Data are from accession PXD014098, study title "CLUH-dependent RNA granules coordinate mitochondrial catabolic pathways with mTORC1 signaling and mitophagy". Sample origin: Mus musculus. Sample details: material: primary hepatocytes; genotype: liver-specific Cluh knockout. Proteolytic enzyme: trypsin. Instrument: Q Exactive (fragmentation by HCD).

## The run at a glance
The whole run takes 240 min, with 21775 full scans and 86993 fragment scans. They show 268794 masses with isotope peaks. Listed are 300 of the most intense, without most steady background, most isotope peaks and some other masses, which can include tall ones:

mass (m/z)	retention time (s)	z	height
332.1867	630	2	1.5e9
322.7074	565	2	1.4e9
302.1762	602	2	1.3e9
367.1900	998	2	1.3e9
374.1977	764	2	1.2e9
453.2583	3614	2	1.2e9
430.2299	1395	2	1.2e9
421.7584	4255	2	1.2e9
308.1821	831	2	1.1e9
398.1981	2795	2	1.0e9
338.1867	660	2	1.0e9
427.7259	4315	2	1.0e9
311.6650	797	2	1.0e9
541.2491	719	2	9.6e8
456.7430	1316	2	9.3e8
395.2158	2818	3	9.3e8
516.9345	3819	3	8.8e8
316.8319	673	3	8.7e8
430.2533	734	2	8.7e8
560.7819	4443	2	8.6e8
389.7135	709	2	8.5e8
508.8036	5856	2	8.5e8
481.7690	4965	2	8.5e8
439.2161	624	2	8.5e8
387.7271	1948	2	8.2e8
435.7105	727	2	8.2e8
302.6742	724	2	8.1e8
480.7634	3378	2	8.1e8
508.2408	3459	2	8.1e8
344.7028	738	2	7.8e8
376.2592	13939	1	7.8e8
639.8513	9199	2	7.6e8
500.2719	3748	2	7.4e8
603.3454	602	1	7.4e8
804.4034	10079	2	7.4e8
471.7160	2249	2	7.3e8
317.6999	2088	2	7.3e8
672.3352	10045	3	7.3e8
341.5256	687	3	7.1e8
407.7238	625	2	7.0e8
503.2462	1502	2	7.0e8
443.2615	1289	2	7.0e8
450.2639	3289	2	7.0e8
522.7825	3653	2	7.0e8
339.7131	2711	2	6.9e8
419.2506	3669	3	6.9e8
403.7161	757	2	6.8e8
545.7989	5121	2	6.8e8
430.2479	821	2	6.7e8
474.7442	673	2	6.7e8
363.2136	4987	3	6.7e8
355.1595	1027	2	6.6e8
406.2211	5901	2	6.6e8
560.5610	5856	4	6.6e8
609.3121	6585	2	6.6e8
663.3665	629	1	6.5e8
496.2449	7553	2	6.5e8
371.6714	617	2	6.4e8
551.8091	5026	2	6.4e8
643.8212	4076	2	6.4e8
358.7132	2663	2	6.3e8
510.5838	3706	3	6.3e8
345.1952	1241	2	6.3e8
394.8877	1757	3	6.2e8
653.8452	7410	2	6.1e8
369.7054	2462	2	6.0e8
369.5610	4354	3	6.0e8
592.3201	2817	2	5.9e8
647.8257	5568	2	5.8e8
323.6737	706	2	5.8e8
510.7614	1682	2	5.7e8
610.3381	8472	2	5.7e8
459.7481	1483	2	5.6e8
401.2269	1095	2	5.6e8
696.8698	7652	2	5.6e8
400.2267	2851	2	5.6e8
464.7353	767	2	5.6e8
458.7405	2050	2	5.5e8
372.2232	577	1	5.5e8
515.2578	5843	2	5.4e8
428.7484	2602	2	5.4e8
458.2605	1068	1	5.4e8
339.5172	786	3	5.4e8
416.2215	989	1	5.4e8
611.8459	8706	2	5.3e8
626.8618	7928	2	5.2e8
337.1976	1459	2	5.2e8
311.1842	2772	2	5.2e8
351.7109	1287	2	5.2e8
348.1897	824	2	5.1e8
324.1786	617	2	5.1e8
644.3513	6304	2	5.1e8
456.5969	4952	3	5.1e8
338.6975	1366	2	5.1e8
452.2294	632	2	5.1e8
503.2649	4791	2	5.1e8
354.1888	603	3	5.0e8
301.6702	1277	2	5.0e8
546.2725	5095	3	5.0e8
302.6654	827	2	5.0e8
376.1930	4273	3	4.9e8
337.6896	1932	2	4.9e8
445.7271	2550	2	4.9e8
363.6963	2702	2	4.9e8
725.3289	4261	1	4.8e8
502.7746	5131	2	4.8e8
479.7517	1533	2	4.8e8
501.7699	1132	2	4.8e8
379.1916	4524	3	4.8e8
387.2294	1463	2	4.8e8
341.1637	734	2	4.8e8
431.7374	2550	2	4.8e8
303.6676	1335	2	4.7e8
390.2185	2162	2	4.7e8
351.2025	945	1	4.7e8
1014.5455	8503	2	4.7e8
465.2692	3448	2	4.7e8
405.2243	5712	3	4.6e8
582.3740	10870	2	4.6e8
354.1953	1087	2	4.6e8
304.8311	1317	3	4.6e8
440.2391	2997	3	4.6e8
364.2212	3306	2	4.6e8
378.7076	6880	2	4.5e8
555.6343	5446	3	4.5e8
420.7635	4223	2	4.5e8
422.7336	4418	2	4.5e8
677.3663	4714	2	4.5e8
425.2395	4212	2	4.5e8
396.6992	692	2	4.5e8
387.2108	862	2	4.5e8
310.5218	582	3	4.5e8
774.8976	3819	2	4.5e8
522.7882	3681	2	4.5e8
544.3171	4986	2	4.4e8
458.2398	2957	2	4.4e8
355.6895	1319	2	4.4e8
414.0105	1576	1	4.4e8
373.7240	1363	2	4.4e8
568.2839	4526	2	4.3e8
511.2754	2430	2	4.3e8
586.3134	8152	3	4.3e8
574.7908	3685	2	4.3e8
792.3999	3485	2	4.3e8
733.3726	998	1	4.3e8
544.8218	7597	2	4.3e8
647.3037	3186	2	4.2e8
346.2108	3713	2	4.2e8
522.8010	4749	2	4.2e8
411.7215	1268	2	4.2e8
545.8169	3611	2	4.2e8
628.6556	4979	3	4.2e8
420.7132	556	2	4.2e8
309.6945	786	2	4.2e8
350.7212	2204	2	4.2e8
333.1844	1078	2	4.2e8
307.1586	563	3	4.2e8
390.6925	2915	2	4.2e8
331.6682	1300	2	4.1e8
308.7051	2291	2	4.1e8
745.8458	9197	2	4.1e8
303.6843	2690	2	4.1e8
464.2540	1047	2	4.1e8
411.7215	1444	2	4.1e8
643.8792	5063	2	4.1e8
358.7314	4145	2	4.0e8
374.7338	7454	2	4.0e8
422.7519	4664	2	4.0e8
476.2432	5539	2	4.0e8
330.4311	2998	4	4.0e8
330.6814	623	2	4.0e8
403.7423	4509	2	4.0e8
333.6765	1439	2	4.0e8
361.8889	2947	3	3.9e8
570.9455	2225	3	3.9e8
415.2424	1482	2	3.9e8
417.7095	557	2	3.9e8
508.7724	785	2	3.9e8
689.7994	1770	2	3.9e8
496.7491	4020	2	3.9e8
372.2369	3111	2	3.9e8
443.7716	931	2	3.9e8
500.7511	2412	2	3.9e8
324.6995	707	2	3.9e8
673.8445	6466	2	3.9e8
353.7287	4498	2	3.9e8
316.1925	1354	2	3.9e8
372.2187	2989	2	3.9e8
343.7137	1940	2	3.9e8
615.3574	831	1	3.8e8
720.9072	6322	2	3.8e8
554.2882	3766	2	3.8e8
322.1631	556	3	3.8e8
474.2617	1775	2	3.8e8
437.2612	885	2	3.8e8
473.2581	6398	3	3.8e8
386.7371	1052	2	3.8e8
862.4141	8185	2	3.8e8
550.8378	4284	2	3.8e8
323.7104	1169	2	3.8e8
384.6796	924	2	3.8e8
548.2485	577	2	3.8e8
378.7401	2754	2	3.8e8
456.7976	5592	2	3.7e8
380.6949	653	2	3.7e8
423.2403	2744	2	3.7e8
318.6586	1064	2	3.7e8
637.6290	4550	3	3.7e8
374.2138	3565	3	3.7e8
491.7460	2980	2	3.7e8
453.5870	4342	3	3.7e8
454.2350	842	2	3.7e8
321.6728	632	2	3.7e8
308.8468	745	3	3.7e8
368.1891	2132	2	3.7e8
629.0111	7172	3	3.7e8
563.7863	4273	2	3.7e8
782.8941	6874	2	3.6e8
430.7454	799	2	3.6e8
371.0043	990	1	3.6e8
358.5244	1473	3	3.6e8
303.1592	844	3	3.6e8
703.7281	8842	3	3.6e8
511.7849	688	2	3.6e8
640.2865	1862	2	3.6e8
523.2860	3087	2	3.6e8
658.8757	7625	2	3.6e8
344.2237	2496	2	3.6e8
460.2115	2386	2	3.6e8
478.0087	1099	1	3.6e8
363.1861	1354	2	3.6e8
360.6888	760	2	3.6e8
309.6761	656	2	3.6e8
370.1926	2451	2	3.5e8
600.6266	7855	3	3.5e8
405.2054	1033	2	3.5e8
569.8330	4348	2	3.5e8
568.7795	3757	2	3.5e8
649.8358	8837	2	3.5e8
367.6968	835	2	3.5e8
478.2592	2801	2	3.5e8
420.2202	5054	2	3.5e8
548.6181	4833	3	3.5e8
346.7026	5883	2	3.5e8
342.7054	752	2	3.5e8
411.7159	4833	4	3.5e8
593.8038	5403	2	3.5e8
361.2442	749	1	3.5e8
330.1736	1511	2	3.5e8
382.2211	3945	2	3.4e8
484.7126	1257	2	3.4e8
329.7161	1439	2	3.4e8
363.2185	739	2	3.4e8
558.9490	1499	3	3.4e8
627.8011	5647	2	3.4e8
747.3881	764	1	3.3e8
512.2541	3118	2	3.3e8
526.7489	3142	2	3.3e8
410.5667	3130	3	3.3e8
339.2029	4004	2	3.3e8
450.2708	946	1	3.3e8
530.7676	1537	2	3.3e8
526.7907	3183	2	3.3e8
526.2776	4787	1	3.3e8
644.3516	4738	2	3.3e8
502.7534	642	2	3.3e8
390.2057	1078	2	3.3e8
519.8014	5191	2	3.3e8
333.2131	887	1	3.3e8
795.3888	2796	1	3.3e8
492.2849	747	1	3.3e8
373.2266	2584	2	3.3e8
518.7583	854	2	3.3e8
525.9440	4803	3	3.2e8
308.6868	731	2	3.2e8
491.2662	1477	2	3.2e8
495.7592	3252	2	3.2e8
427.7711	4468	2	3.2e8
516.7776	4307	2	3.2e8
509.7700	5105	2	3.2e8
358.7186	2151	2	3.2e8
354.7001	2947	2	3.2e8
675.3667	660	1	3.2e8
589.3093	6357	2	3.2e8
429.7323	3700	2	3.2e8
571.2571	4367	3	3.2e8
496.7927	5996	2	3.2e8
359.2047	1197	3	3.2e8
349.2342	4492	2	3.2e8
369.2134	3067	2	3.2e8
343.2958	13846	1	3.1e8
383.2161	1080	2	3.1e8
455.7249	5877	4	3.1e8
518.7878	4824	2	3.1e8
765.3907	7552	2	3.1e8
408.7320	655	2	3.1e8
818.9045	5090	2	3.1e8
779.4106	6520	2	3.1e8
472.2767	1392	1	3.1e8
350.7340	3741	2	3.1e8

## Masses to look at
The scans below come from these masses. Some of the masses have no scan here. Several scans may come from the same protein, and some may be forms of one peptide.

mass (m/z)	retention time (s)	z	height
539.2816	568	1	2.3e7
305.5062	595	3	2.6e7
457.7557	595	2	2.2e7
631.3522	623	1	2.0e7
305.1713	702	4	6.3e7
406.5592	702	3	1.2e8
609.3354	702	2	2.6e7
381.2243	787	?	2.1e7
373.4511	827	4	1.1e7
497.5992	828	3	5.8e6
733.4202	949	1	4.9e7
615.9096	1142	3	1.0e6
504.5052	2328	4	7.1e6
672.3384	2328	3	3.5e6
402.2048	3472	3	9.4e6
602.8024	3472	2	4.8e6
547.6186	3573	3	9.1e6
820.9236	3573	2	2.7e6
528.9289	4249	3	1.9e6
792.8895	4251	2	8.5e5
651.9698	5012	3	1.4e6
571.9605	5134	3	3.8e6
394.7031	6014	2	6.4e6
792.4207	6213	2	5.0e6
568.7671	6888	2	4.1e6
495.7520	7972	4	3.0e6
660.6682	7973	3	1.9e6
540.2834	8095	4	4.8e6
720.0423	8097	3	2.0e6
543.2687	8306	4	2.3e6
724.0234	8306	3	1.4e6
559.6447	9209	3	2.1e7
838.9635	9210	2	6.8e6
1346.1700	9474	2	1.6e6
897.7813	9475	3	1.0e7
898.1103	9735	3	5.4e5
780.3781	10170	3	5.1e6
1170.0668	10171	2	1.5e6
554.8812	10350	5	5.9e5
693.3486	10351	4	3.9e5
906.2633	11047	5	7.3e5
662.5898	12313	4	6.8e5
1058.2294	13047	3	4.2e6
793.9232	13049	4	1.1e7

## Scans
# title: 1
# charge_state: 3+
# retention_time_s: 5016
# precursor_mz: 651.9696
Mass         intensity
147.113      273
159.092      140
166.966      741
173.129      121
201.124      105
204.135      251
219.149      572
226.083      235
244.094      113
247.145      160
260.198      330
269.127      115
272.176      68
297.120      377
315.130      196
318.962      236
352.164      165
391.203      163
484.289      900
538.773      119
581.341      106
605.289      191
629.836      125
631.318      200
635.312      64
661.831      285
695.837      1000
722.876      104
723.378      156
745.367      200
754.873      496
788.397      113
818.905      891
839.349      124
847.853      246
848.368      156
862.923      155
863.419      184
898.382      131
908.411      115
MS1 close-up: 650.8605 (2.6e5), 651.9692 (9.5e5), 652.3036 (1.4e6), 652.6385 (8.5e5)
Annotated peaks: y1 147.113 | Imm-W 159.092 | b2-H2O 226.083 | b2 244.094 | b3-H2O 297.120 | b3 315.130 | y3 391.203 | y10^2+ 605.289 | y11-CH4SO^2+ 629.836 | y11^2+ 661.831 | y12-CH4SO^2+ 722.876 | y12-CH4SO^2+ 13C 723.378 | y12^2+ 754.873 | y7 908.411
Assignment: ENAMWLSTIHHDQPM[Oxidation]K
Reliability: 90%
Could also be: none

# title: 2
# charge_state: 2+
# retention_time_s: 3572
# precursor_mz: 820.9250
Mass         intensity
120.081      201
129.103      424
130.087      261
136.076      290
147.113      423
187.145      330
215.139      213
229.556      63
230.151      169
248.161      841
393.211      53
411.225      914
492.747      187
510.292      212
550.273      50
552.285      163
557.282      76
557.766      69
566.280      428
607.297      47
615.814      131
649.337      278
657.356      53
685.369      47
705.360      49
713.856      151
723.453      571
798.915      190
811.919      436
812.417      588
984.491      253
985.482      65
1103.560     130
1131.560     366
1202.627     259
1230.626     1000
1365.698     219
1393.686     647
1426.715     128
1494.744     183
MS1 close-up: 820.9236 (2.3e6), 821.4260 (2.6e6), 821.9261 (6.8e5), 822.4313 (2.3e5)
Annotated peaks: Imm-F 120.081 | y1-H2O 129.103 | y1-NH3 130.087 | Imm-Y 136.076 | y1 147.113 | a2 187.145 | b2 215.139 | y2-H2O 230.151 | y2 248.161 | y3-H2O 393.211 | y3 411.225 | b9^2+ 492.747 | y4 510.292 | b10-H2O^2+ 557.282 | b10-NH3^2+ 557.766 | b10^2+ 566.280 | b11-NH3^2+ 607.297 | b11^2+ 615.814 | y11^2+ 649.337 | y5 657.356 | b6 685.369 | y12^2+ 713.856 | precursor-H2O^2+ 811.919 | precursor-NH3^2+ 812.417 | b9 984.491 | a10 1103.560 | b10 1131.560 | a11 1202.627 | b11 1230.626 | a12 1365.698 | b12 1393.686 | y12 1426.715 | b13 1494.744
Assignment: TIEQGRNANFVYTK
Reliability: 99%
Could also be: none
Protein: Murinoglobulin-2 (Mug2, P28666)

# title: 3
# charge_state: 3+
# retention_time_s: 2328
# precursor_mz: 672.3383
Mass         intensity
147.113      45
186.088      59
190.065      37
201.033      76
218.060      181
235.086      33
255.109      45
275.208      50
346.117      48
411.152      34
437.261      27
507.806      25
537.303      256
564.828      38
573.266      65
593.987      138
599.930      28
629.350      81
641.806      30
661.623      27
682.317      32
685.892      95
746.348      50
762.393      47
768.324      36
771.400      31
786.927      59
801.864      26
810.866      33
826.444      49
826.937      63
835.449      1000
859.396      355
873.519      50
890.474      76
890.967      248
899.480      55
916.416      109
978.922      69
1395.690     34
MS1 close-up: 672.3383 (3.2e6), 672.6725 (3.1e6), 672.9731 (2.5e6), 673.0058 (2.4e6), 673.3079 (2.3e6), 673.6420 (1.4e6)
Annotated peaks: y1 147.113 | a2 190.065 | b2 218.060 | y2 275.208 | b3 346.117 | y9^2+ 507.806 | y10^2+ 564.828 | y11^2+ 629.350 | y12^2+ 685.892 | y14^2+ 786.927 | y15-H2O^2+ 826.444 | y15-NH3^2+ 826.937 | y15^2+ 835.449 | y16-H2O^2+ 890.474 | y16-NH3^2+ 890.967 | y16^2+ 899.480
Assignment: GC[Carbamidomethyl]QPSDIENPRGSQTIKK
Reliability: 99%
Could also be: none
Protein: Integrin beta-1 (Itgb1, P09055)

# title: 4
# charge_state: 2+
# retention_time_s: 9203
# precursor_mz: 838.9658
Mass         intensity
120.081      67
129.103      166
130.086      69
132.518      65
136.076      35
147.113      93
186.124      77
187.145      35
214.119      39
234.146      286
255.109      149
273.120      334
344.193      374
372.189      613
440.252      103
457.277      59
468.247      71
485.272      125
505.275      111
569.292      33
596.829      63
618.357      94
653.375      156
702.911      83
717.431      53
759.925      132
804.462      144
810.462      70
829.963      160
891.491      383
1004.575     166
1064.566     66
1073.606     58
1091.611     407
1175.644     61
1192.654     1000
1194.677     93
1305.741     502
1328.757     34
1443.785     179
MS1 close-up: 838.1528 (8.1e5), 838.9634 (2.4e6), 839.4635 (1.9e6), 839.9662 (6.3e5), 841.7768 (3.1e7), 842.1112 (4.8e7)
Annotated peaks: y1-H2O 129.103 | y1-NH3 130.086 | y1 147.113 | int NV-CO 186.124 | int NV 214.119 | y2 234.146 | b3-H2O 255.109 | b3 273.120 | a4 344.193 | b4 372.189 | a5 457.277 | b5-NH3 468.247 | b5 485.272 | y4 505.275 | b6-NH3 569.292 | y11^2+ 596.829 | y5 618.357 | y12^2+ 653.375 | y13^2+ 702.911 | y6 717.431 | y14^2+ 759.925 | y7 804.462 | y15^2+ 810.462 | precursor-H2O^2+ 829.963 | y8 891.491 | y9 1004.575 | y10-H2O 1073.606 | y10 1091.611 | y11 1192.654 | y12 1305.741 | b13 1328.757 | b14 1443.785
Assignment: GTNVITSLSSVLRDSK
Reliability: 99%
Could also be: none
Protein: Cytochrome P450 2C50 (Cyp2c50, Q91X77)

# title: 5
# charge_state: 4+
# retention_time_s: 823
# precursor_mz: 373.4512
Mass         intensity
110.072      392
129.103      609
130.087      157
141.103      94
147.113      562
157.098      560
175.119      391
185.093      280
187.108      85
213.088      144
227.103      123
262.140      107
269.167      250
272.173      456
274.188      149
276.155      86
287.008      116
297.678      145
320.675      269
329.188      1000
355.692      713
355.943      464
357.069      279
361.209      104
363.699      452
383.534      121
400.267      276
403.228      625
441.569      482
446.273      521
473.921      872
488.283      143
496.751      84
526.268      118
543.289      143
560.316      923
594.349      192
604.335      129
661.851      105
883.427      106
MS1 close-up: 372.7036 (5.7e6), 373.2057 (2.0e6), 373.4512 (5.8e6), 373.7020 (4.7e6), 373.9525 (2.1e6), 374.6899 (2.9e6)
Annotated peaks: Imm-H 110.072 | a2 141.103 | y1 175.119 | y4^2+ 269.167 | y2 272.173 | y5^2+ 297.678 | y12^4+ 355.692 | y12^4+ 13C 355.943 | y3 400.267 | y10^3+ 403.228 | y11^3+ 441.569 | y12^3+ 473.921 | y5 594.349 | y10^2+ 604.335 | y11^2+ 661.851
Assignment: APDNRETLGHKPR
Reliability: 99%
Could also be: none
Protein: Dolichyl-diphosphooligosaccharide--protein glycosyltransferase subunit STT3B (Stt3b, Q3TDQ1)

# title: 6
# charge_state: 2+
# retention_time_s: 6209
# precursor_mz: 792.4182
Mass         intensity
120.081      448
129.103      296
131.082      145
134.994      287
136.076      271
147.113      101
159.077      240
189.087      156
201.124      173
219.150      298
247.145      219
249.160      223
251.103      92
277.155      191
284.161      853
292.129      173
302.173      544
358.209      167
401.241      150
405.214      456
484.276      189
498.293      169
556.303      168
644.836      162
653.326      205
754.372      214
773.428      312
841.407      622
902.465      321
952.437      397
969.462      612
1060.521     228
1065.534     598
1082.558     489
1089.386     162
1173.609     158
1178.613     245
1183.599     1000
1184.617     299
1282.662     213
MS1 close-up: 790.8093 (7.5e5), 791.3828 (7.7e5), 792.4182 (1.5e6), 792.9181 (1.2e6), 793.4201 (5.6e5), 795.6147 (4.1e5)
Annotated peaks: Imm-F 120.081 | y1-H2O 129.103 | int TG-CO 131.082 | y1 147.113 | int TG 159.077 | b2 189.087 | int SL 201.124 | b3-H2O 284.161 | int GSF 292.129 | b3 302.173 | b4 401.241 | b5-H2O 484.276 | y6 653.326 | y7 754.372 | y8 841.407 | y9-NH3 952.437 | y9 969.462 | y10-NH3 1065.534 | y10 1082.558 | y11 1183.599 | y12 1282.662
Assignment: TSLVTIQSTGSFSQK
Reliability: 99%
Could also be: none
Protein: Murinoglobulin-2 (Mug2, P28666)

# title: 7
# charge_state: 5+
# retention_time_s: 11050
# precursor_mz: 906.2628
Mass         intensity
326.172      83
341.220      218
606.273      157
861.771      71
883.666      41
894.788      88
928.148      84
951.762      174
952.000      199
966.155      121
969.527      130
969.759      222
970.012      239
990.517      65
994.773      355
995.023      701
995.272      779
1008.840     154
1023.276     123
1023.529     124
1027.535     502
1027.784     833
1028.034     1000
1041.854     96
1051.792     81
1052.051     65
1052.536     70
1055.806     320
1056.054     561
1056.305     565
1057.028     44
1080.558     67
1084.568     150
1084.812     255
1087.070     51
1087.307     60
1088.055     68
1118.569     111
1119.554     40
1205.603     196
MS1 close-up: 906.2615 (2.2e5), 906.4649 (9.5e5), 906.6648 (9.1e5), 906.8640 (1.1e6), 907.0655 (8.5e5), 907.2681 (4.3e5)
Annotated peaks: no ion series assigned
Assignment: no peptide assigned

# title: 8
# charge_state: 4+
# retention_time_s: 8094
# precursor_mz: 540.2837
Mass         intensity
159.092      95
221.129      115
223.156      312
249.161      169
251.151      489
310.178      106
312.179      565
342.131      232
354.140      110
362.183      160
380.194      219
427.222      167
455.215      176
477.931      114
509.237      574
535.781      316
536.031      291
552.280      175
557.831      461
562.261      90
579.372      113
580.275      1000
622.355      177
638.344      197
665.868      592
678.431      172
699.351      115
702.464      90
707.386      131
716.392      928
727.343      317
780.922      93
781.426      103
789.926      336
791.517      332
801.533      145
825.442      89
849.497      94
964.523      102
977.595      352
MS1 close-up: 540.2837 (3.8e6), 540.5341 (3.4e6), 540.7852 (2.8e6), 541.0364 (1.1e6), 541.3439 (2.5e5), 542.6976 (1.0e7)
Annotated peaks: Imm-W 159.092 | a2 223.156 | b2 251.151 | y2 310.178 | int SEH 354.140 | b3-H2O 362.183 | b3 380.194 | y11^3+ 477.931 | b4 509.237 | precursor-H2O^4+ 535.781 | precursor-NH3^4+ 536.031 | a5 552.280 | y8^2+ 557.831 | b5-H2O 562.261 | b5 580.275 | y9^2+ 622.355 | y10^2+ 665.868 | y5 678.431 | a6 699.351 | y11-H2O^2+ 707.386 | y11^2+ 716.392 | b6 727.343 | y12-H2O^2+ 780.922 | y12-H2O^2+ 13C 781.426 | y12^2+ 789.926 | y6 791.517 | y13^2+ 825.442 | y7 977.595
Assignment: HLEEAFTSEHWLVRIYK
Reliability: 99%
Could also be: none
Protein: Dolichyl-diphosphooligosaccharide--protein glycosyltransferase subunit STT3B (Stt3b, Q3TDQ1)

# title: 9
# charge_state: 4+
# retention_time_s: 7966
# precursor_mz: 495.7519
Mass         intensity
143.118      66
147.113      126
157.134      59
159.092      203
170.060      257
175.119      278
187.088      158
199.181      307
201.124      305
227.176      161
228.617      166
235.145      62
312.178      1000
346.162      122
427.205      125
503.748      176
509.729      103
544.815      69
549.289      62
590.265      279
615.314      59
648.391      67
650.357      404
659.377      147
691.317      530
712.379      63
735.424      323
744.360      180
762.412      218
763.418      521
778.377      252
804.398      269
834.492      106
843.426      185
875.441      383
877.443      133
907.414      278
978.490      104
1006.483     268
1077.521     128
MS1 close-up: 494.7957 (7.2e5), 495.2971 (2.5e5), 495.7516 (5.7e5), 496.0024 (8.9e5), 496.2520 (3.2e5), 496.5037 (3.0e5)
Annotated peaks: y1 175.119 | a2 201.124 | y2 312.178 | y5^2+ 346.162 | y3 427.205 | b8^2+ 503.748 | y4 590.265 | y5 691.317 | b6 712.379 | y6 804.398 | b7 843.426 | y7 875.441 | a8 978.490 | b8 1006.483
Assignment: VEVRPMMYVALTYDHR
Reliability: 99%
Could also be: none
Protein: Dihydrolipoyllysine-residue succinyltransferase component of 2-oxoglutarate dehydrogenase complex, mitochondrial (Dlst, Q9D2G2)

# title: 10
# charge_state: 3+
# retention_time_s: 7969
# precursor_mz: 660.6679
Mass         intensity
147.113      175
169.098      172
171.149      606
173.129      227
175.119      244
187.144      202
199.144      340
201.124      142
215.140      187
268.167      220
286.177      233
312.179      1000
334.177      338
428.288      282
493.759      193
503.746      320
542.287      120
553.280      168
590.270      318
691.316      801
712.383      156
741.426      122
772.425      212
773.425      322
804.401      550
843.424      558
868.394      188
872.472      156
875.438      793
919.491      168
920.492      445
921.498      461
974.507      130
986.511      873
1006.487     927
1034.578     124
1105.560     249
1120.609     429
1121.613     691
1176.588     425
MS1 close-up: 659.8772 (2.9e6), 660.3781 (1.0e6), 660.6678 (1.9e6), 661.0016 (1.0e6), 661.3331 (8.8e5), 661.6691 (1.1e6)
The same neutral mass as scan 9, at another charge and at about the same time. Shared peaks include scan 9's b8, b8^2+, y1, y2, y4, y5, y6 and y7.
Annotated peaks: y1 175.119 | int LT-CO 187.144 | a2 201.124 | int LT 215.140 | y2 312.179 | int YVA 334.177 | b8^2+ 503.746 | b9^2+ 553.280 | y4 590.270 | y5 691.316 | b6 712.383 | y6 804.401 | b7 843.424 | y7 875.438 | y8 974.507 | b8 1006.487 | b9 1105.560 | b10 1176.588
Assignment: VEVRPMMYVALTYDHR
Reliability: 99%
Could also be: none
Protein: Dihydrolipoyllysine-residue succinyltransferase component of 2-oxoglutarate dehydrogenase complex, mitochondrial (Dlst, Q9D2G2)
Further peaks fit a co-eluting peptide: VVSLFSEQPLAK/2 at m/z 659.38, with y1 147.113 | b2 199.144 | b3 286.177 | y4 428.288 | y7 772.425 | y8 919.491

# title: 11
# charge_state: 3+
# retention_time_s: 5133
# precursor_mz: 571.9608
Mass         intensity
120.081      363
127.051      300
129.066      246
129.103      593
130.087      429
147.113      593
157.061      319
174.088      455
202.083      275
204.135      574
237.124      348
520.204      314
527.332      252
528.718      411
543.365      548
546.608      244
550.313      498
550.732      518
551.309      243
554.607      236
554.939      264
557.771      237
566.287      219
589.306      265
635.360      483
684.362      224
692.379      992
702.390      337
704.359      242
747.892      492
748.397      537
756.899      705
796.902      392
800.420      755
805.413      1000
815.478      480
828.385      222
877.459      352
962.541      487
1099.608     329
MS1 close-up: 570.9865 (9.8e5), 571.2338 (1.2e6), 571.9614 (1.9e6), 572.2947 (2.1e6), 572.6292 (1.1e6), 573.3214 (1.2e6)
Annotated peaks: Imm-F 120.081 | y1-H2O 129.103 | y1-NH3 130.087 | y1 147.113 | a2 174.088 | b2 202.083 | y2 204.135 | y9^2+ 550.313 | precursor-NH3^3+ 566.287 | y5 589.306 | y11^2+ 635.360 | y12^2+ 692.379 | y6 702.390 | y13-H2O^2+ 747.892 | y13-NH3^2+ 748.397 | y13^2+ 756.899 | y14^2+ 800.420 | y7 815.478 | y8 962.541 | y9 1099.608
Assignment: NSENGIHFLLNRDGK
Reliability: 99%
Could also be: none
Protein: G-rich sequence factor 1 (Grsf1, Q8C5Q4)

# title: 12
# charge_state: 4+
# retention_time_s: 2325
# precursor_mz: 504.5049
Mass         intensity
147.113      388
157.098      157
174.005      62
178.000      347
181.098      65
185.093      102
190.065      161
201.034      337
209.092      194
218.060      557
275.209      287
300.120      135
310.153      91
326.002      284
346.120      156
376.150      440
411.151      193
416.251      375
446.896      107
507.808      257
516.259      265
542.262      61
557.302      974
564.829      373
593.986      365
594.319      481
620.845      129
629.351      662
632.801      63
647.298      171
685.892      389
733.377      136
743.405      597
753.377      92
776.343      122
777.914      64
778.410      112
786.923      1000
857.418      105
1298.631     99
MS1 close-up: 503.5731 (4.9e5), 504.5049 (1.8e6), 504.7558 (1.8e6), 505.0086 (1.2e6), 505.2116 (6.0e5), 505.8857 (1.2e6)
Same neutral mass as scan 3, in a different charge state and at about the same time. Shared peaks include scan 3's b3, y1, y2, y9^2+, y10^2+, y11^2+, y12^2+ and y14^2+.
Annotated peaks: y1 147.113 | int PS-CO 157.098 | int PS 185.093 | a2 190.065 | b2 218.060 | y2 275.209 | int PSD 300.120 | b3 346.120 | y9^2+ 507.808 | y15^3+ 557.302 | y10^2+ 564.829 | y11^2+ 629.351 | y12^2+ 685.892 | y13^2+ 743.405 | y14-H2O^2+ 777.914 | y14-NH3^2+ 778.410 | y14^2+ 786.923
Assignment: GC[Carbamidomethyl]QPSDIENPRGSQTIKK
Reliability: 99%
Could also be: none
Protein: Integrin beta-1 (Itgb1, P09055)

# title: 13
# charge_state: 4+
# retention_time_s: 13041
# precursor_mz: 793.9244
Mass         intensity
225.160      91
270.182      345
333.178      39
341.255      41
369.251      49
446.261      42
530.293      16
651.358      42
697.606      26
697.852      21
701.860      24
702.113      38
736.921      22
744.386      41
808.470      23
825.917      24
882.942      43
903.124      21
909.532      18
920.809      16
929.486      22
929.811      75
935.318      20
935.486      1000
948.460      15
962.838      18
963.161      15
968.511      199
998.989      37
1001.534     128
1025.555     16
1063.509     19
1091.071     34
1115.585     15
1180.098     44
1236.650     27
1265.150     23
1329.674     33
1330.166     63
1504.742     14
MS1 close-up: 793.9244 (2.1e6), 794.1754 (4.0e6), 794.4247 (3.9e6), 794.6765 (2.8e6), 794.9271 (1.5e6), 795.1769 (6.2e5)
Annotated peaks: b3 270.182 | y3 333.178 | a4 341.255 | b4 369.251 | y4 446.261 | y9^2+ 530.293 | y11^2+ 651.358 | y13^2+ 744.386 | y14^2+ 825.917 | y15^2+ 882.942 | y23^3+ 903.124 | y24^3+ 935.486 | y16^2+ 948.460 | y25^3+ 968.511 | y17^2+ 998.989 | y26^3+ 1001.534 | y18^2+ 1063.509
Assignment: GLVVPVIRNVETMNYADIERTINELGEK
Reliability: 99%
Could also be: none
Protein: Dihydrolipoyllysine-residue succinyltransferase component of 2-oxoglutarate dehydrogenase complex, mitochondrial (Dlst, Q9D2G2)

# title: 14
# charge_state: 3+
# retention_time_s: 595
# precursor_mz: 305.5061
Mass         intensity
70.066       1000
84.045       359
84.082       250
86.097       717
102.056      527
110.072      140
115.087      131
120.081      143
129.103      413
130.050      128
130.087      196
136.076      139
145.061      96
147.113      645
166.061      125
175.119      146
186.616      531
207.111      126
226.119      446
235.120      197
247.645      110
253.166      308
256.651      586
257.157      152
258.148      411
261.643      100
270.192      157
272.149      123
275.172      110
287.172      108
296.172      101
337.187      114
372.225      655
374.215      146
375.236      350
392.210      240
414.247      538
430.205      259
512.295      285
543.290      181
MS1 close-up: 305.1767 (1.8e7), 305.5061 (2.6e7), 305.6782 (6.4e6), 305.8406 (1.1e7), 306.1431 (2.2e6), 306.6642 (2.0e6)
Annotated peaks: Imm-P 70.066 | Imm-E-H2O 84.045 | Imm-K-NH3 84.082 | Imm-L/I 86.097 | Imm-E 102.056 | y1-H2O 129.103 | y1-NH3 130.087 | int SG 145.061 | y1 147.113 | y3^2+ 186.616 | int PQ 226.119 | b2-NH3 253.166 | y2-NH3 258.148 | b2 270.192 | b5^2+ 272.149 | y2 275.172 | y3 372.225 | y7-H2O^2+ 392.210 | b4 414.247 | int RSGE 430.205 | b5 543.290
Assignment: LRSGEPQK
Reliability: 99%
Could also be: none
Protein: Integrin beta-1 (Itgb1, P09055)

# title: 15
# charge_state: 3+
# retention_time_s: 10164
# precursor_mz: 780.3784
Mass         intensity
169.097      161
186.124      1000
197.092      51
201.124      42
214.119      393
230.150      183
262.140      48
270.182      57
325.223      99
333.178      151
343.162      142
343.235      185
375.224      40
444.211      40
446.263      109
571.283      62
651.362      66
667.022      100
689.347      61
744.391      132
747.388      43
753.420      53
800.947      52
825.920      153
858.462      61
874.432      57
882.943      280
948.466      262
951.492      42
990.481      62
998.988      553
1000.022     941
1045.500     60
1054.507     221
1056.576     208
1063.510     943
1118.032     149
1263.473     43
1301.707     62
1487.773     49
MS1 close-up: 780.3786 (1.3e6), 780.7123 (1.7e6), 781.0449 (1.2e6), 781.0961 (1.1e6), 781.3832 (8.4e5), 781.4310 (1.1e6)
Compared with scan 13, the neutral mass is about 833.56 Da lighter. Shared peaks include that scan's y4, y11^2+, y13^2+, y14^2+, y15^2+, y16^2+, y17^2+ and y18^2+.
Annotated peaks: a2 186.124 | b2-NH3 197.092 | b2 214.119 | y3 333.178 | b3 343.162 | b4 444.211 | y4 446.263 | y11^2+ 651.362 | y6 689.347 | y13^2+ 744.391 | y14^2+ 825.920 | y15-NH3^2+ 874.432 | y15^2+ 882.943 | y16^2+ 948.466 | y17-NH3^2+ 990.481 | y17^2+ 998.988 | y18-H2O^2+ 1054.507 | y18^2+ 1063.510 | y11 1301.707 | y13 1487.773
Assignment: NVETMNYADIERTINELGEK
Reliability: 99%
Could also be: none
Protein: Dihydrolipoyllysine-residue succinyltransferase component of 2-oxoglutarate dehydrogenase complex, mitochondrial (Dlst, Q9D2G2)

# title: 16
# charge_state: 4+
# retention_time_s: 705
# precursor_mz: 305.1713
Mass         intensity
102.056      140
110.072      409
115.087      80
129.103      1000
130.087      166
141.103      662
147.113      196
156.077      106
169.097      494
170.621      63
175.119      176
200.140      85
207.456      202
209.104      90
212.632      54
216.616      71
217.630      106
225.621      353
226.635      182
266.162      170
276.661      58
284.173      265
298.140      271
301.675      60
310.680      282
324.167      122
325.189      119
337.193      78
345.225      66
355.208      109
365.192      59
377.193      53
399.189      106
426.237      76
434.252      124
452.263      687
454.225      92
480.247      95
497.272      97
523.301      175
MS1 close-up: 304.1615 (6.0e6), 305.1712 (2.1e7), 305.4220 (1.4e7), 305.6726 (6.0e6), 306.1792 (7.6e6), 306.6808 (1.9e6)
Annotated peaks: Imm-E 102.056 | Imm-H 110.072 | y1-H2O 129.103 | y1-NH3 130.087 | y1 147.113 | b2 200.140 | y6^3+ 207.456 | y4^2+ 226.635 | y2-H2O 266.162 | y2 284.173 | int PAE 298.140 | y6^2+ 310.680 | y3 355.208 | int APAH 377.193 | int PAET 399.189 | int KPAE 426.237 | y4-H2O 434.252 | y4 452.263 | b5-NH3 480.247 | b5 497.272 | y5 523.301
Assignment: AKPAETPAPAHK
Reliability: 99%
Could also be: none
Protein: Dihydrolipoyllysine-residue succinyltransferase component of 2-oxoglutarate dehydrogenase complex, mitochondrial (Dlst, Q9D2G2)

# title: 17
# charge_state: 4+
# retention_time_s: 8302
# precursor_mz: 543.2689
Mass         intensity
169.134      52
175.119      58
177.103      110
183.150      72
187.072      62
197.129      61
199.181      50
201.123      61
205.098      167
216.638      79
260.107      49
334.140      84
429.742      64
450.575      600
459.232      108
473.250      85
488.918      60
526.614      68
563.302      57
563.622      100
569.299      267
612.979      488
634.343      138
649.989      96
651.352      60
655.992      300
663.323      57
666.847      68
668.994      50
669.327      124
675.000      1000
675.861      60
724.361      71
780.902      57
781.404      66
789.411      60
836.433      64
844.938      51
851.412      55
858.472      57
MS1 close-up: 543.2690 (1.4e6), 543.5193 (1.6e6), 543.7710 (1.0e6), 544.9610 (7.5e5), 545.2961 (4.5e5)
Annotated peaks: y1 175.119 | a2 177.103 | int GE 187.072 | b2 205.098 | y3^2+ 216.638 | int MQ 260.107 | b3 334.140 | y11^3+ 450.575 | y8^2+ 473.250 | y12^3+ 488.918 | y13^3+ 526.614 | y14^3+ 569.299 | y15^3+ 612.979 | y16^3+ 655.992 | y11-NH3^2+ 666.847 | y17^3+ 675.000 | y12-NH3^2+ 724.361 | y13-NH3^2+ 780.902 | y13-NH3^2+ 13C 781.404 | y13^2+ 789.411 | y14-NH3^2+ 844.938
Assignment: FGEMQLDFRTPPGFDRTR
Reliability: 99%
Could also be: none
Protein: Dolichyl-diphosphooligosaccharide--protein glycosyltransferase subunit STT3B (Stt3b, Q3TDQ1)

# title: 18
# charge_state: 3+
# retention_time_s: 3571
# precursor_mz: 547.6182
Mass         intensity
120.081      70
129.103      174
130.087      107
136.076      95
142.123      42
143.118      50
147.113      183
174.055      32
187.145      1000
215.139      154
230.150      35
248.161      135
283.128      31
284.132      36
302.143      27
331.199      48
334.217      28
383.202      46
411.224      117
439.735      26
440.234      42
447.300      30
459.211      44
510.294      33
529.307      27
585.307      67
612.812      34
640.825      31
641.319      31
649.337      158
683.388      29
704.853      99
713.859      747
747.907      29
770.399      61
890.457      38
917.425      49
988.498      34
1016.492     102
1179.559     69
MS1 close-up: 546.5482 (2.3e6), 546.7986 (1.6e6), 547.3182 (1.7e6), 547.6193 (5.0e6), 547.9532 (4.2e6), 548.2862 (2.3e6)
The same neutral mass as scan 2, at another charge and at about the same time. The peaks in common include scan 2's b2, y1, y2, y3, y4, y11^2+ and y12^2+.
Annotated peaks: Imm-F 120.081 | y1-H2O 129.103 | y1-NH3 130.087 | Imm-Y 136.076 | y1 147.113 | a2 187.145 | b2 215.139 | y2-H2O 230.150 | y2 248.161 | y3 411.224 | y4 510.294 | y10^2+ 585.307 | y11-NH3^2+ 640.825 | y11^2+ 649.337 | y12-H2O^2+ 704.853 | y12^2+ 713.859 | y13^2+ 770.399
Assignment: TIEQGRNANFVYTK
Reliability: 99%
Could also be: none
Protein: Murinoglobulin-2 (Mug2, P28666)

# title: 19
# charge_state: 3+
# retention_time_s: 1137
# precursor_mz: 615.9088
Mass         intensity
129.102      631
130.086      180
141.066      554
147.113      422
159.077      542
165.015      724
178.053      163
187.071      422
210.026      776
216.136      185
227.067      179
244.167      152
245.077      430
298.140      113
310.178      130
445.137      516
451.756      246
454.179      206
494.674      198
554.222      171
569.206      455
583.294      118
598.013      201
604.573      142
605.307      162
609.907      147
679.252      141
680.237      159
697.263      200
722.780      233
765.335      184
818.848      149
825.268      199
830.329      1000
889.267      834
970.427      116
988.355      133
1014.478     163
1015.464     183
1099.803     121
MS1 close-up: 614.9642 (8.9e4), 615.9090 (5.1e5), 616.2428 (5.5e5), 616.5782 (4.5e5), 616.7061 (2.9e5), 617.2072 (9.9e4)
Annotated peaks: no ion series assigned
Assignment: no confident match

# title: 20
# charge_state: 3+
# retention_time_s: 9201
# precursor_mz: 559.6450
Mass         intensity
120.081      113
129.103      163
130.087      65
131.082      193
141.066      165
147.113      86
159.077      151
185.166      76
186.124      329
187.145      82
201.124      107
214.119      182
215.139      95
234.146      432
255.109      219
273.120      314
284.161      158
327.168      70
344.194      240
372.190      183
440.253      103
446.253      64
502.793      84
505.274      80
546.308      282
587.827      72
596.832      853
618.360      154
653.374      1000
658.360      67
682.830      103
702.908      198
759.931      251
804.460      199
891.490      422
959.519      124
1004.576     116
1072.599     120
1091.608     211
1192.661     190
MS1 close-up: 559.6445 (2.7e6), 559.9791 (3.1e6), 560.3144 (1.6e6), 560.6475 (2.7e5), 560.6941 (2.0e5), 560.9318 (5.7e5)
The same neutral mass as scan 4, in a different charge state and at about the same time. The peaks in common include scan 4's y8, y9, y10, y11, y11^2+, y12^2+, y13^2+ and y14^2+.
Annotated peaks: y1-H2O 129.103 | y1-NH3 130.087 | a2 131.082 | b2-H2O 141.066 | y1 147.113 | b2 159.077 | int NV-CO 186.124 | int IT-CO 187.145 | int SL 201.124 | int NV 214.119 | int IT 215.139 | y2 234.146 | b3-H2O 255.109 | b3 273.120 | a4 344.194 | b4 372.190 | y8^2+ 446.253 | y9^2+ 502.793 | y4 505.274 | y10^2+ 546.308 | y11-H2O^2+ 587.827 | y11^2+ 596.832 | y5 618.360 | y12^2+ 653.374 | y13^2+ 702.908 | y14^2+ 759.931 | y7 804.460 | y8 891.490 | y9 1004.576 | y10 1091.608 | y11 1192.661
Assignment: GTNVITSLSSVLRDSK
Reliability: 99%
Could also be: none
Protein: Cytochrome P450 2C50 (Cyp2c50, Q91X77)

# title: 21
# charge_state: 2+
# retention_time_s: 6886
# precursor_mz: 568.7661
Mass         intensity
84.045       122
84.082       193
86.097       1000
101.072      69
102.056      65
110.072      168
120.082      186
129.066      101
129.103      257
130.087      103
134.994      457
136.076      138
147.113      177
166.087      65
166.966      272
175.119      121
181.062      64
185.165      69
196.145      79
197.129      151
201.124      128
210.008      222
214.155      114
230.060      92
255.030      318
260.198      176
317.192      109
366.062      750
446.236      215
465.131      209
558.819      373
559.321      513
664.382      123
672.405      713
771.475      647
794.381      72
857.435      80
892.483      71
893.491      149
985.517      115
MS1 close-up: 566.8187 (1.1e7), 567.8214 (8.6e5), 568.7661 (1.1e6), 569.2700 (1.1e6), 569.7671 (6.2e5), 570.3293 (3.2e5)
Annotated peaks: no ion series assigned
Assignment: no reliable match

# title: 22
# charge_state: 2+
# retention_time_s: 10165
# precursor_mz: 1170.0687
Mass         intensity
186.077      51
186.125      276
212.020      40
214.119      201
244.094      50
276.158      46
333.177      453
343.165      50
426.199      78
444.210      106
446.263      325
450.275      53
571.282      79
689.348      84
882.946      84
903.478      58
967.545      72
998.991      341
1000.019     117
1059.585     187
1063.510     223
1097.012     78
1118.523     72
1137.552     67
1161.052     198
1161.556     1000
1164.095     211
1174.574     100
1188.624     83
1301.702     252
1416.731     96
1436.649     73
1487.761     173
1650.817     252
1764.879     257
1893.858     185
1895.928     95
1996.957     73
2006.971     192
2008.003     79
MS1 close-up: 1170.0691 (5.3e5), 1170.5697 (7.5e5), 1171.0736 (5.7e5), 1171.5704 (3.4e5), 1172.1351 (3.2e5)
The same neutral mass as scan 15, at another charge and at about the same time. Recurring here: that scan's y3, y4, y6, y11, y13, y15^2+, y17^2+ and y18^2+.
Annotated peaks: a2 186.125 | b2 214.119 | int NE 244.094 | y2 276.158 | y3 333.177 | b3 343.165 | b4-H2O 426.199 | b4 444.210 | y4 446.263 | y6 689.348 | y15^2+ 882.946 | y8 903.478 | y17^2+ 998.991 | y9 1059.585 | y18^2+ 1063.510 | b19^2+ 1097.012 | precursor-H2O^2+ 1161.052 | precursor-NH3^2+ 1161.556 | y10 1188.624 | y11 1301.702 | y12 1416.731 | b12 1436.649 | y13 1487.761 | y14 1650.817 | y15 1764.879 | b16 1893.858 | y16 1895.928 | y17 1996.957 | b17 2006.971
Assignment: NVETMNYADIERTINELGEK
Reliability: 99%
Could also be: none
Protein: Dihydrolipoyllysine-residue succinyltransferase component of 2-oxoglutarate dehydrogenase complex, mitochondrial (Dlst, Q9D2G2)

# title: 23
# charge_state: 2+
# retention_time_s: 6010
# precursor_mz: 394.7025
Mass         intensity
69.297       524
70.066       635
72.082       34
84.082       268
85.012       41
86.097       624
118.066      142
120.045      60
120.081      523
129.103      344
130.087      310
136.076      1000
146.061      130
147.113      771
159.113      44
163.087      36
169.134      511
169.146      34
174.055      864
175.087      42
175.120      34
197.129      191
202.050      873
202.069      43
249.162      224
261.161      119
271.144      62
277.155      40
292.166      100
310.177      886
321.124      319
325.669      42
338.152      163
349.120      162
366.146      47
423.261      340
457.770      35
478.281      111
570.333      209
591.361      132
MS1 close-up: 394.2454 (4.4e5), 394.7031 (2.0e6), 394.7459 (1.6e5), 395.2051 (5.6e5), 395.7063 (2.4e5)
Annotated peaks: no ion series assigned
Assignment: unassigned

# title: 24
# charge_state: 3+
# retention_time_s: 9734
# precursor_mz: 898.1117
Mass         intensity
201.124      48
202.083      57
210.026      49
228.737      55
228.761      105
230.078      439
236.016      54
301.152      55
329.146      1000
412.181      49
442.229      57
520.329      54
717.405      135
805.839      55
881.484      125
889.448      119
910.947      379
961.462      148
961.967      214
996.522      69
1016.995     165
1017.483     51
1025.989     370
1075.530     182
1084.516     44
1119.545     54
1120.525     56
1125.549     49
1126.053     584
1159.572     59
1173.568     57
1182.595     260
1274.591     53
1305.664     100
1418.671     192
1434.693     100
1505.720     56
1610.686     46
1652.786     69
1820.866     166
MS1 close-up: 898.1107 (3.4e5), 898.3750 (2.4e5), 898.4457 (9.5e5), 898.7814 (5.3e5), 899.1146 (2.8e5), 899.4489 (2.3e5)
Annotated peaks: int TV 201.124 | a2 202.083 | b2 230.078 | a3 301.152 | b3 329.146 | b4 442.229 | y5 717.405 | y7 889.448 | y16^2+ 910.947 | y17^2+ 961.462 | y17^2+ 13C 961.967 | y18-H2O^2+ 1016.995 | y18-NH3^2+ 1017.483 | y18^2+ 1025.989 | y19^2+ 1075.530 | y9 1119.545 | y20^2+ 1126.053 | y21-H2O^2+ 1173.568 | y21^2+ 1182.595 | y11 1305.664 | y12 1434.693 | y13 1505.720 | y14 1652.786 | y16 1820.866
Assignment: NDVITVQ[Deamidated]TPAFAESVTEGDVRWEK
Reliability: 95%
Could also be: none
Protein: Dihydrolipoyllysine-residue succinyltransferase component of 2-oxoglutarate dehydrogenase complex, mitochondrial (Dlst, Q9D2G2)

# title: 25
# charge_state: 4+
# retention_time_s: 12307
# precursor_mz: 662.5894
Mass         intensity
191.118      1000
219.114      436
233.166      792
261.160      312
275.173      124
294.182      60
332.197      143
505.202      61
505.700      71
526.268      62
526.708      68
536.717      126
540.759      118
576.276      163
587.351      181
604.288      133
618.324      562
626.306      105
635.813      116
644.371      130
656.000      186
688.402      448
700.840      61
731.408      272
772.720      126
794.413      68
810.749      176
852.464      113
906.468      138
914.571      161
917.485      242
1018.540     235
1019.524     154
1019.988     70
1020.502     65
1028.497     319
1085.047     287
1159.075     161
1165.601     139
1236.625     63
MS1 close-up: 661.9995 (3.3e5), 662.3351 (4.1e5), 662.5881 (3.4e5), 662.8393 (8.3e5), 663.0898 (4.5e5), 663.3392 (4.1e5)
Annotated peaks: a2 191.118 | b2 219.114 | int FI-CO 233.166 | int FI 261.160 | y2 275.173 | b3 332.197 | y5 618.324 | y6 731.408 | y19^3+ 772.720 | y13^2+ 794.413 | y15^2+ 906.468 | y7 917.485 | y8 1018.540 | y17-NH3^2+ 1019.988 | y17^2+ 1028.497 | y18^2+ 1085.047 | y9 1165.601 | y10 1236.625
Assignment: AFIFIDESHITHAFTWLSQQQK
Reliability: 99%
Could also be: none
Protein: Murinoglobulin-2 (Mug2, P28666)

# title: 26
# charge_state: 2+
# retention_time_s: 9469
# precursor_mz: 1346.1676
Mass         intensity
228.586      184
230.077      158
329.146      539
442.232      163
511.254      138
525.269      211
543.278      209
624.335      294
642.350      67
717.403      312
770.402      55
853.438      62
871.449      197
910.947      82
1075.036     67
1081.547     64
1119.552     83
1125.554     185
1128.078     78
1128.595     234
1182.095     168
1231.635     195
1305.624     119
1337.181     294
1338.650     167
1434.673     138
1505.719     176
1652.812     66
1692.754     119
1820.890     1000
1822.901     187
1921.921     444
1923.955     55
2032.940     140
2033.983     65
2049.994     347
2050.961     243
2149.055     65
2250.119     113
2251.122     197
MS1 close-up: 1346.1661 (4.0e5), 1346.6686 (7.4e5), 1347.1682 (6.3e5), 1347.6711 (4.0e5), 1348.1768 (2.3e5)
Compared with scan 24, the neutral mass is about 0.99 Da lighter. Shared peaks include scan 24's b4, y5, y9, y12, y13, y14, y16 and y16^2+. Shifted by that mass, divided by the ion's charge: scan 24's y19^2+ to 1075.036, y20^2+ to 1125.554, y21^2+ to 1182.095.
Annotated peaks: b2 230.077 | b3 329.146 | b4 442.232 | b5-H2O 525.269 | b5 543.278 | b6-H2O 624.335 | b6 642.350 | y5 717.403 | b7 770.402 | b8-H2O 853.438 | b8 871.449 | y16^2+ 910.947 | y19^2+ 1075.036 | y9 1119.552 | y20^2+ 1125.554 | y21^2+ 1182.095 | y22^2+ 1231.635 | y11 1305.624 | precursor-H2O^2+ 1337.181 | y12 1434.673 | y13 1505.719 | y14 1652.812 | y16 1820.890 | y17 1921.921 | y18-NH3 2032.940 | y18 2049.994 | y19 2149.055 | y20 2250.119 | y20 13C 2251.122
Assignment: NDVITVQTPAFAESVTEGDVRWEK
Reliability: 99%
Could also be: none
Protein: Dihydrolipoyllysine-residue succinyltransferase component of 2-oxoglutarate dehydrogenase complex, mitochondrial (Dlst, Q9D2G2)

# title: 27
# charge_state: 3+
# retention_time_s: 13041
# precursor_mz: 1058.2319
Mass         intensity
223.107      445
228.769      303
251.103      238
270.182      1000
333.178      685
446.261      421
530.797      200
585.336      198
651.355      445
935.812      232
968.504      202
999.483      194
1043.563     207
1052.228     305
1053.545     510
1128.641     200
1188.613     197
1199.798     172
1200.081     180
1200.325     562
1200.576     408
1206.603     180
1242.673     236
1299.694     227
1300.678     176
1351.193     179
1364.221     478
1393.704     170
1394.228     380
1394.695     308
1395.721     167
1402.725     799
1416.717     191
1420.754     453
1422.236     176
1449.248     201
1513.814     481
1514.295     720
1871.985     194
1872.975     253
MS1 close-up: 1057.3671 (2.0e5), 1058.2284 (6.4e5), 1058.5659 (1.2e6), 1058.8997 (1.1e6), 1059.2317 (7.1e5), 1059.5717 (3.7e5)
Same neutral mass as scan 13, in a different charge state and at about the same time. The peaks in common include that scan's b3, y3, y4, y11^2+ and y25^3+.
Annotated peaks: b3 270.182 | y3 333.178 | y4 446.261 | y11^2+ 651.355 | y25^3+ 968.504 | precursor-H2O^3+ 1052.228 | y10 1188.613 | b22^2+ 1242.673 | b23^2+ 1299.694 | b24^2+ 1364.221 | y24-H2O^2+ 1393.704 | y24-NH3^2+ 1394.228 | y24^2+ 1402.725 | y12 1416.717 | b25^2+ 1420.754 | b26^2+ 1449.248 | b27^2+ 1513.814 | b17 1871.985 | b17 13C 1872.975
Assignment: GLVVPVIRNVETMNYADIERTINELGEK
Reliability: 90%
Could also be: none
Protein: Dihydrolipoyllysine-residue succinyltransferase component of 2-oxoglutarate dehydrogenase complex, mitochondrial (Dlst, Q9D2G2)

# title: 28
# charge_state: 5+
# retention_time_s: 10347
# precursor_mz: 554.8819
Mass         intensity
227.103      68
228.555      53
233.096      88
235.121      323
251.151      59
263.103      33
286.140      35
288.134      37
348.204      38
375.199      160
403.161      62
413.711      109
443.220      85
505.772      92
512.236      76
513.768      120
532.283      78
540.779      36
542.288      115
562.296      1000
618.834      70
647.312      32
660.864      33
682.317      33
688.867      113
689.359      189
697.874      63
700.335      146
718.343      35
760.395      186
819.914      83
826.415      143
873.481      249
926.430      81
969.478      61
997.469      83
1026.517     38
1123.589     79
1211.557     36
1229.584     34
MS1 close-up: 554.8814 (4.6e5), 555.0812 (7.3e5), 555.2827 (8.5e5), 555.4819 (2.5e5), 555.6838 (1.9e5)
Annotated peaks: int PE 227.103 | a2 233.096 | int LH 251.151 | int DF 263.103 | int AVD 286.140 | y9^3+ 375.199 | y6^2+ 413.711 | y3 443.220 | int PEAVD 512.236 | y8^2+ 513.768 | y4 542.288 | y9^2+ 562.296 | y10^2+ 618.834 | y12-H2O^2+ 688.867 | y5 689.359 | y12^2+ 697.874 | b6-H2O 700.335 | b6 718.343 | y14-H2O^2+ 819.914 | y6 826.415 | b8-H2O 926.430 | y17-H2O^2+ 969.478 | b9-H2O 997.469 | y8 1026.517 | y9 1123.589 | b11-H2O 1211.557 | b11 1229.584
Assignment: EMSEKLPEAVDFGTLPSLHFVHMR
Reliability: 90%
Could also be: none
Protein: G-rich sequence factor 1 (Grsf1, Q8C5Q4)

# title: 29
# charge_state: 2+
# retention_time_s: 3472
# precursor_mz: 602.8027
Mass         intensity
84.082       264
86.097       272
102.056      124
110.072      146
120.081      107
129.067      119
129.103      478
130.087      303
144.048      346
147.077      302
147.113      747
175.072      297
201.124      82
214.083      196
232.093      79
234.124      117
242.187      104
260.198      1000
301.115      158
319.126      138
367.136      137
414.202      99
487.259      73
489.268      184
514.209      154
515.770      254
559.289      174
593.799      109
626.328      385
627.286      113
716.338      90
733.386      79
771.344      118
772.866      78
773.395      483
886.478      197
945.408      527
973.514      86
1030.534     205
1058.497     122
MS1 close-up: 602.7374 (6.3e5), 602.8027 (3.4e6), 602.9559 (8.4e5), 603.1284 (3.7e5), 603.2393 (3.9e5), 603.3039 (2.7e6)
Annotated peaks: Imm-K-NH3 84.082 | Imm-L/I 86.097 | Imm-H 110.072 | Imm-F 120.081 | y1-H2O 129.103 | y1-NH3 130.087 | a2 147.077 | y1 147.113 | b2 175.072 | int SL 201.124 | b3-H2O 214.083 | b3 232.093 | y2-H2O 242.187 | y2 260.198 | b4-H2O 301.115 | b4 319.126 | int HND 367.136 | b5-H2O 414.202 | y8^2+ 487.259 | y4 489.268 | int FHND 514.209 | y9^2+ 515.770 | y10^2+ 559.289 | precursor-H2O^2+ 593.799 | y5 626.328 | b7 716.338 | y6 773.395 | y7 886.478 | b9 945.408 | y8 973.514 | y9 1030.534 | b10 1058.497
Assignment: SSGSLFHNDIK
Reliability: 99%
Could also be: none
Protein: Murinoglobulin-2 (Mug2, P28666)

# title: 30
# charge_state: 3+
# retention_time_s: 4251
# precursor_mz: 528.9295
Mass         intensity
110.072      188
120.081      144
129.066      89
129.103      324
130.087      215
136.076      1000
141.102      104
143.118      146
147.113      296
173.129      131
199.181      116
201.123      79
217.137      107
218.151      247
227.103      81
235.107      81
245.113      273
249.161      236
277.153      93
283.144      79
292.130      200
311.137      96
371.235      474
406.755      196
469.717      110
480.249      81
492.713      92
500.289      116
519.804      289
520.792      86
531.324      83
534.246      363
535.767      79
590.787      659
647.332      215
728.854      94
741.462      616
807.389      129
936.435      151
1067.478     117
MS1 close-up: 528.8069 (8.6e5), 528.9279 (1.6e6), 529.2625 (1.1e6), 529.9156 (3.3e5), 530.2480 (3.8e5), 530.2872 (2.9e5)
Annotated peaks: b2 129.066 | y1-H2O 129.103 | y1-NH3 130.087 | Imm-Y 136.076 | y1 147.113 | int AY 235.107 | y2-NH3 245.113 | int YL-CO 249.161 | int YL 277.153 | b3 292.130 | b5-H2O 500.289 | y9^2+ 534.246 | y10^2+ 590.787 | y11^2+ 647.332 | y12^2+ 728.854 | y7 807.389 | y8 936.435 | y9 1067.478
Assignment: GAYLLMESSRSQDK
Reliability: 99%
Could also be: none
Protein: Monoglyceride lipase (Mgll, O35678)

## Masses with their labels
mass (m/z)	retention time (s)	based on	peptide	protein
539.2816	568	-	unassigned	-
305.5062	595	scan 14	LRSGEPQK	Itgb1
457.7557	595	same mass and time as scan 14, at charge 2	LRSGEPQK	Itgb1
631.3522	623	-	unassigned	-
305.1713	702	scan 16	AKPAETPAPAHK	Dlst
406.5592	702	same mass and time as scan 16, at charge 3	AKPAETPAPAHK	Dlst
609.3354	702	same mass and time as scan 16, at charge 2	AKPAETPAPAHK	Dlst
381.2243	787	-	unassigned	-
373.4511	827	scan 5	APDNRETLGHKPR	Stt3b
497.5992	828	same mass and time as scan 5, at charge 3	APDNRETLGHKPR	Stt3b
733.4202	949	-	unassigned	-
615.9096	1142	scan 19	unassigned	-
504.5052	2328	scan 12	GC[Carbamidomethyl]QPSDIENPRGSQTIKK	Itgb1
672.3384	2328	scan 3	GC[Carbamidomethyl]QPSDIENPRGSQTIKK	Itgb1
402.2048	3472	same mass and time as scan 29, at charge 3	SSGSLFHNDIK	Mug2
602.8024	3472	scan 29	SSGSLFHNDIK	Mug2
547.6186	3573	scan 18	TIEQGRNANFVYTK	Mug2
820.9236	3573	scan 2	TIEQGRNANFVYTK	Mug2
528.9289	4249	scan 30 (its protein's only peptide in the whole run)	GAYLLMESSRSQDK	Mgll (rests on one peptide)
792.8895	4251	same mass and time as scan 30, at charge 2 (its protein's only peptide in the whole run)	GAYLLMESSRSQDK	Mgll (rests on one peptide)
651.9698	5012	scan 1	ENAMWLSTIHHDQPM[Oxidation]K	-
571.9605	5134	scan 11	NSENGIHFLLNRDGK	Grsf1
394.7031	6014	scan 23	unassigned	-
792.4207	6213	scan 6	TSLVTIQSTGSFSQK	Mug2
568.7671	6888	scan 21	unassigned	-
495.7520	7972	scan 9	VEVRPMMYVALTYDHR	Dlst
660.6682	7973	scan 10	VEVRPMMYVALTYDHR	Dlst
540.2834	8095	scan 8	HLEEAFTSEHWLVRIYK	Stt3b
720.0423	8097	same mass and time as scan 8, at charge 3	HLEEAFTSEHWLVRIYK	Stt3b
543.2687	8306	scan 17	FGEMQLDFRTPPGFDRTR	Stt3b
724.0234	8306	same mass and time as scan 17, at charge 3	FGEMQLDFRTPPGFDRTR	Stt3b
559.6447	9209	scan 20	GTNVITSLSSVLRDSK	Cyp2c50
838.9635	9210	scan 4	GTNVITSLSSVLRDSK	Cyp2c50
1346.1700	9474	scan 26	NDVITVQTPAFAESVTEGDVRWEK	Dlst
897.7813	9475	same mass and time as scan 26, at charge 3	NDVITVQTPAFAESVTEGDVRWEK	Dlst
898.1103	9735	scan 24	NDVITVQ[Deamidated]TPAFAESVTEGDVRWEK	Dlst
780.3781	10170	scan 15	NVETMNYADIERTINELGEK	Dlst
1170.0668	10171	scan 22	NVETMNYADIERTINELGEK	Dlst
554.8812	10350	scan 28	EMSEKLPEAVDFGTLPSLHFVHMR	Grsf1
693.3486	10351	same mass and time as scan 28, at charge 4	EMSEKLPEAVDFGTLPSLHFVHMR	Grsf1
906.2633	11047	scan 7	unassigned	-
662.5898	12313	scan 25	AFIFIDESHITHAFTWLSQQQK	Mug2
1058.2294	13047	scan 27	GLVVPVIRNVETMNYADIERTINELGEK	Dlst
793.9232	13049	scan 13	GLVVPVIRNVETMNYADIERTINELGEK	Dlst

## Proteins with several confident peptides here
- Scans 2, 6, 18, 25 and 29: 4 peptides of Murinoglobulin-2 (Mug2, P28666). These scans cover residues 1056-1077, 1084-1094, 1111-1124 and 1252-1266 of its 1451 residues.
- Scans 3, 12 and 14: 2 peptides of Integrin beta-1 (Itgb1, P09055). These scans cover residues 74-91 and 123-130 of its 798 residues.
- Scans 5, 8 and 17: 3 peptides of Dolichyl-diphosphooligosaccharide--protein glycosyltransferase subunit STT3B (Stt3b, Q3TDQ1). These scans cover residues 722-739, 752-768 and 771-783 of its 823 residues.
- Scans 9, 10, 13, 15, 16, 22, 24, 26 and 27: 5 peptides of Dihydrolipoyllysine-residue succinyltransferase component of 2-oxoglutarate dehydrogenase complex, mitochondrial (Dlst, Q9D2G2). These scans cover residues 69-92, 154-165, 327-354 and 411-426 of its 454 residues.
- Scans 11 and 28: 2 peptides of G-rich sequence factor 1 (Grsf1, Q8C5Q4). These scans cover residues 176-190 and 382-405 of its 479 residues.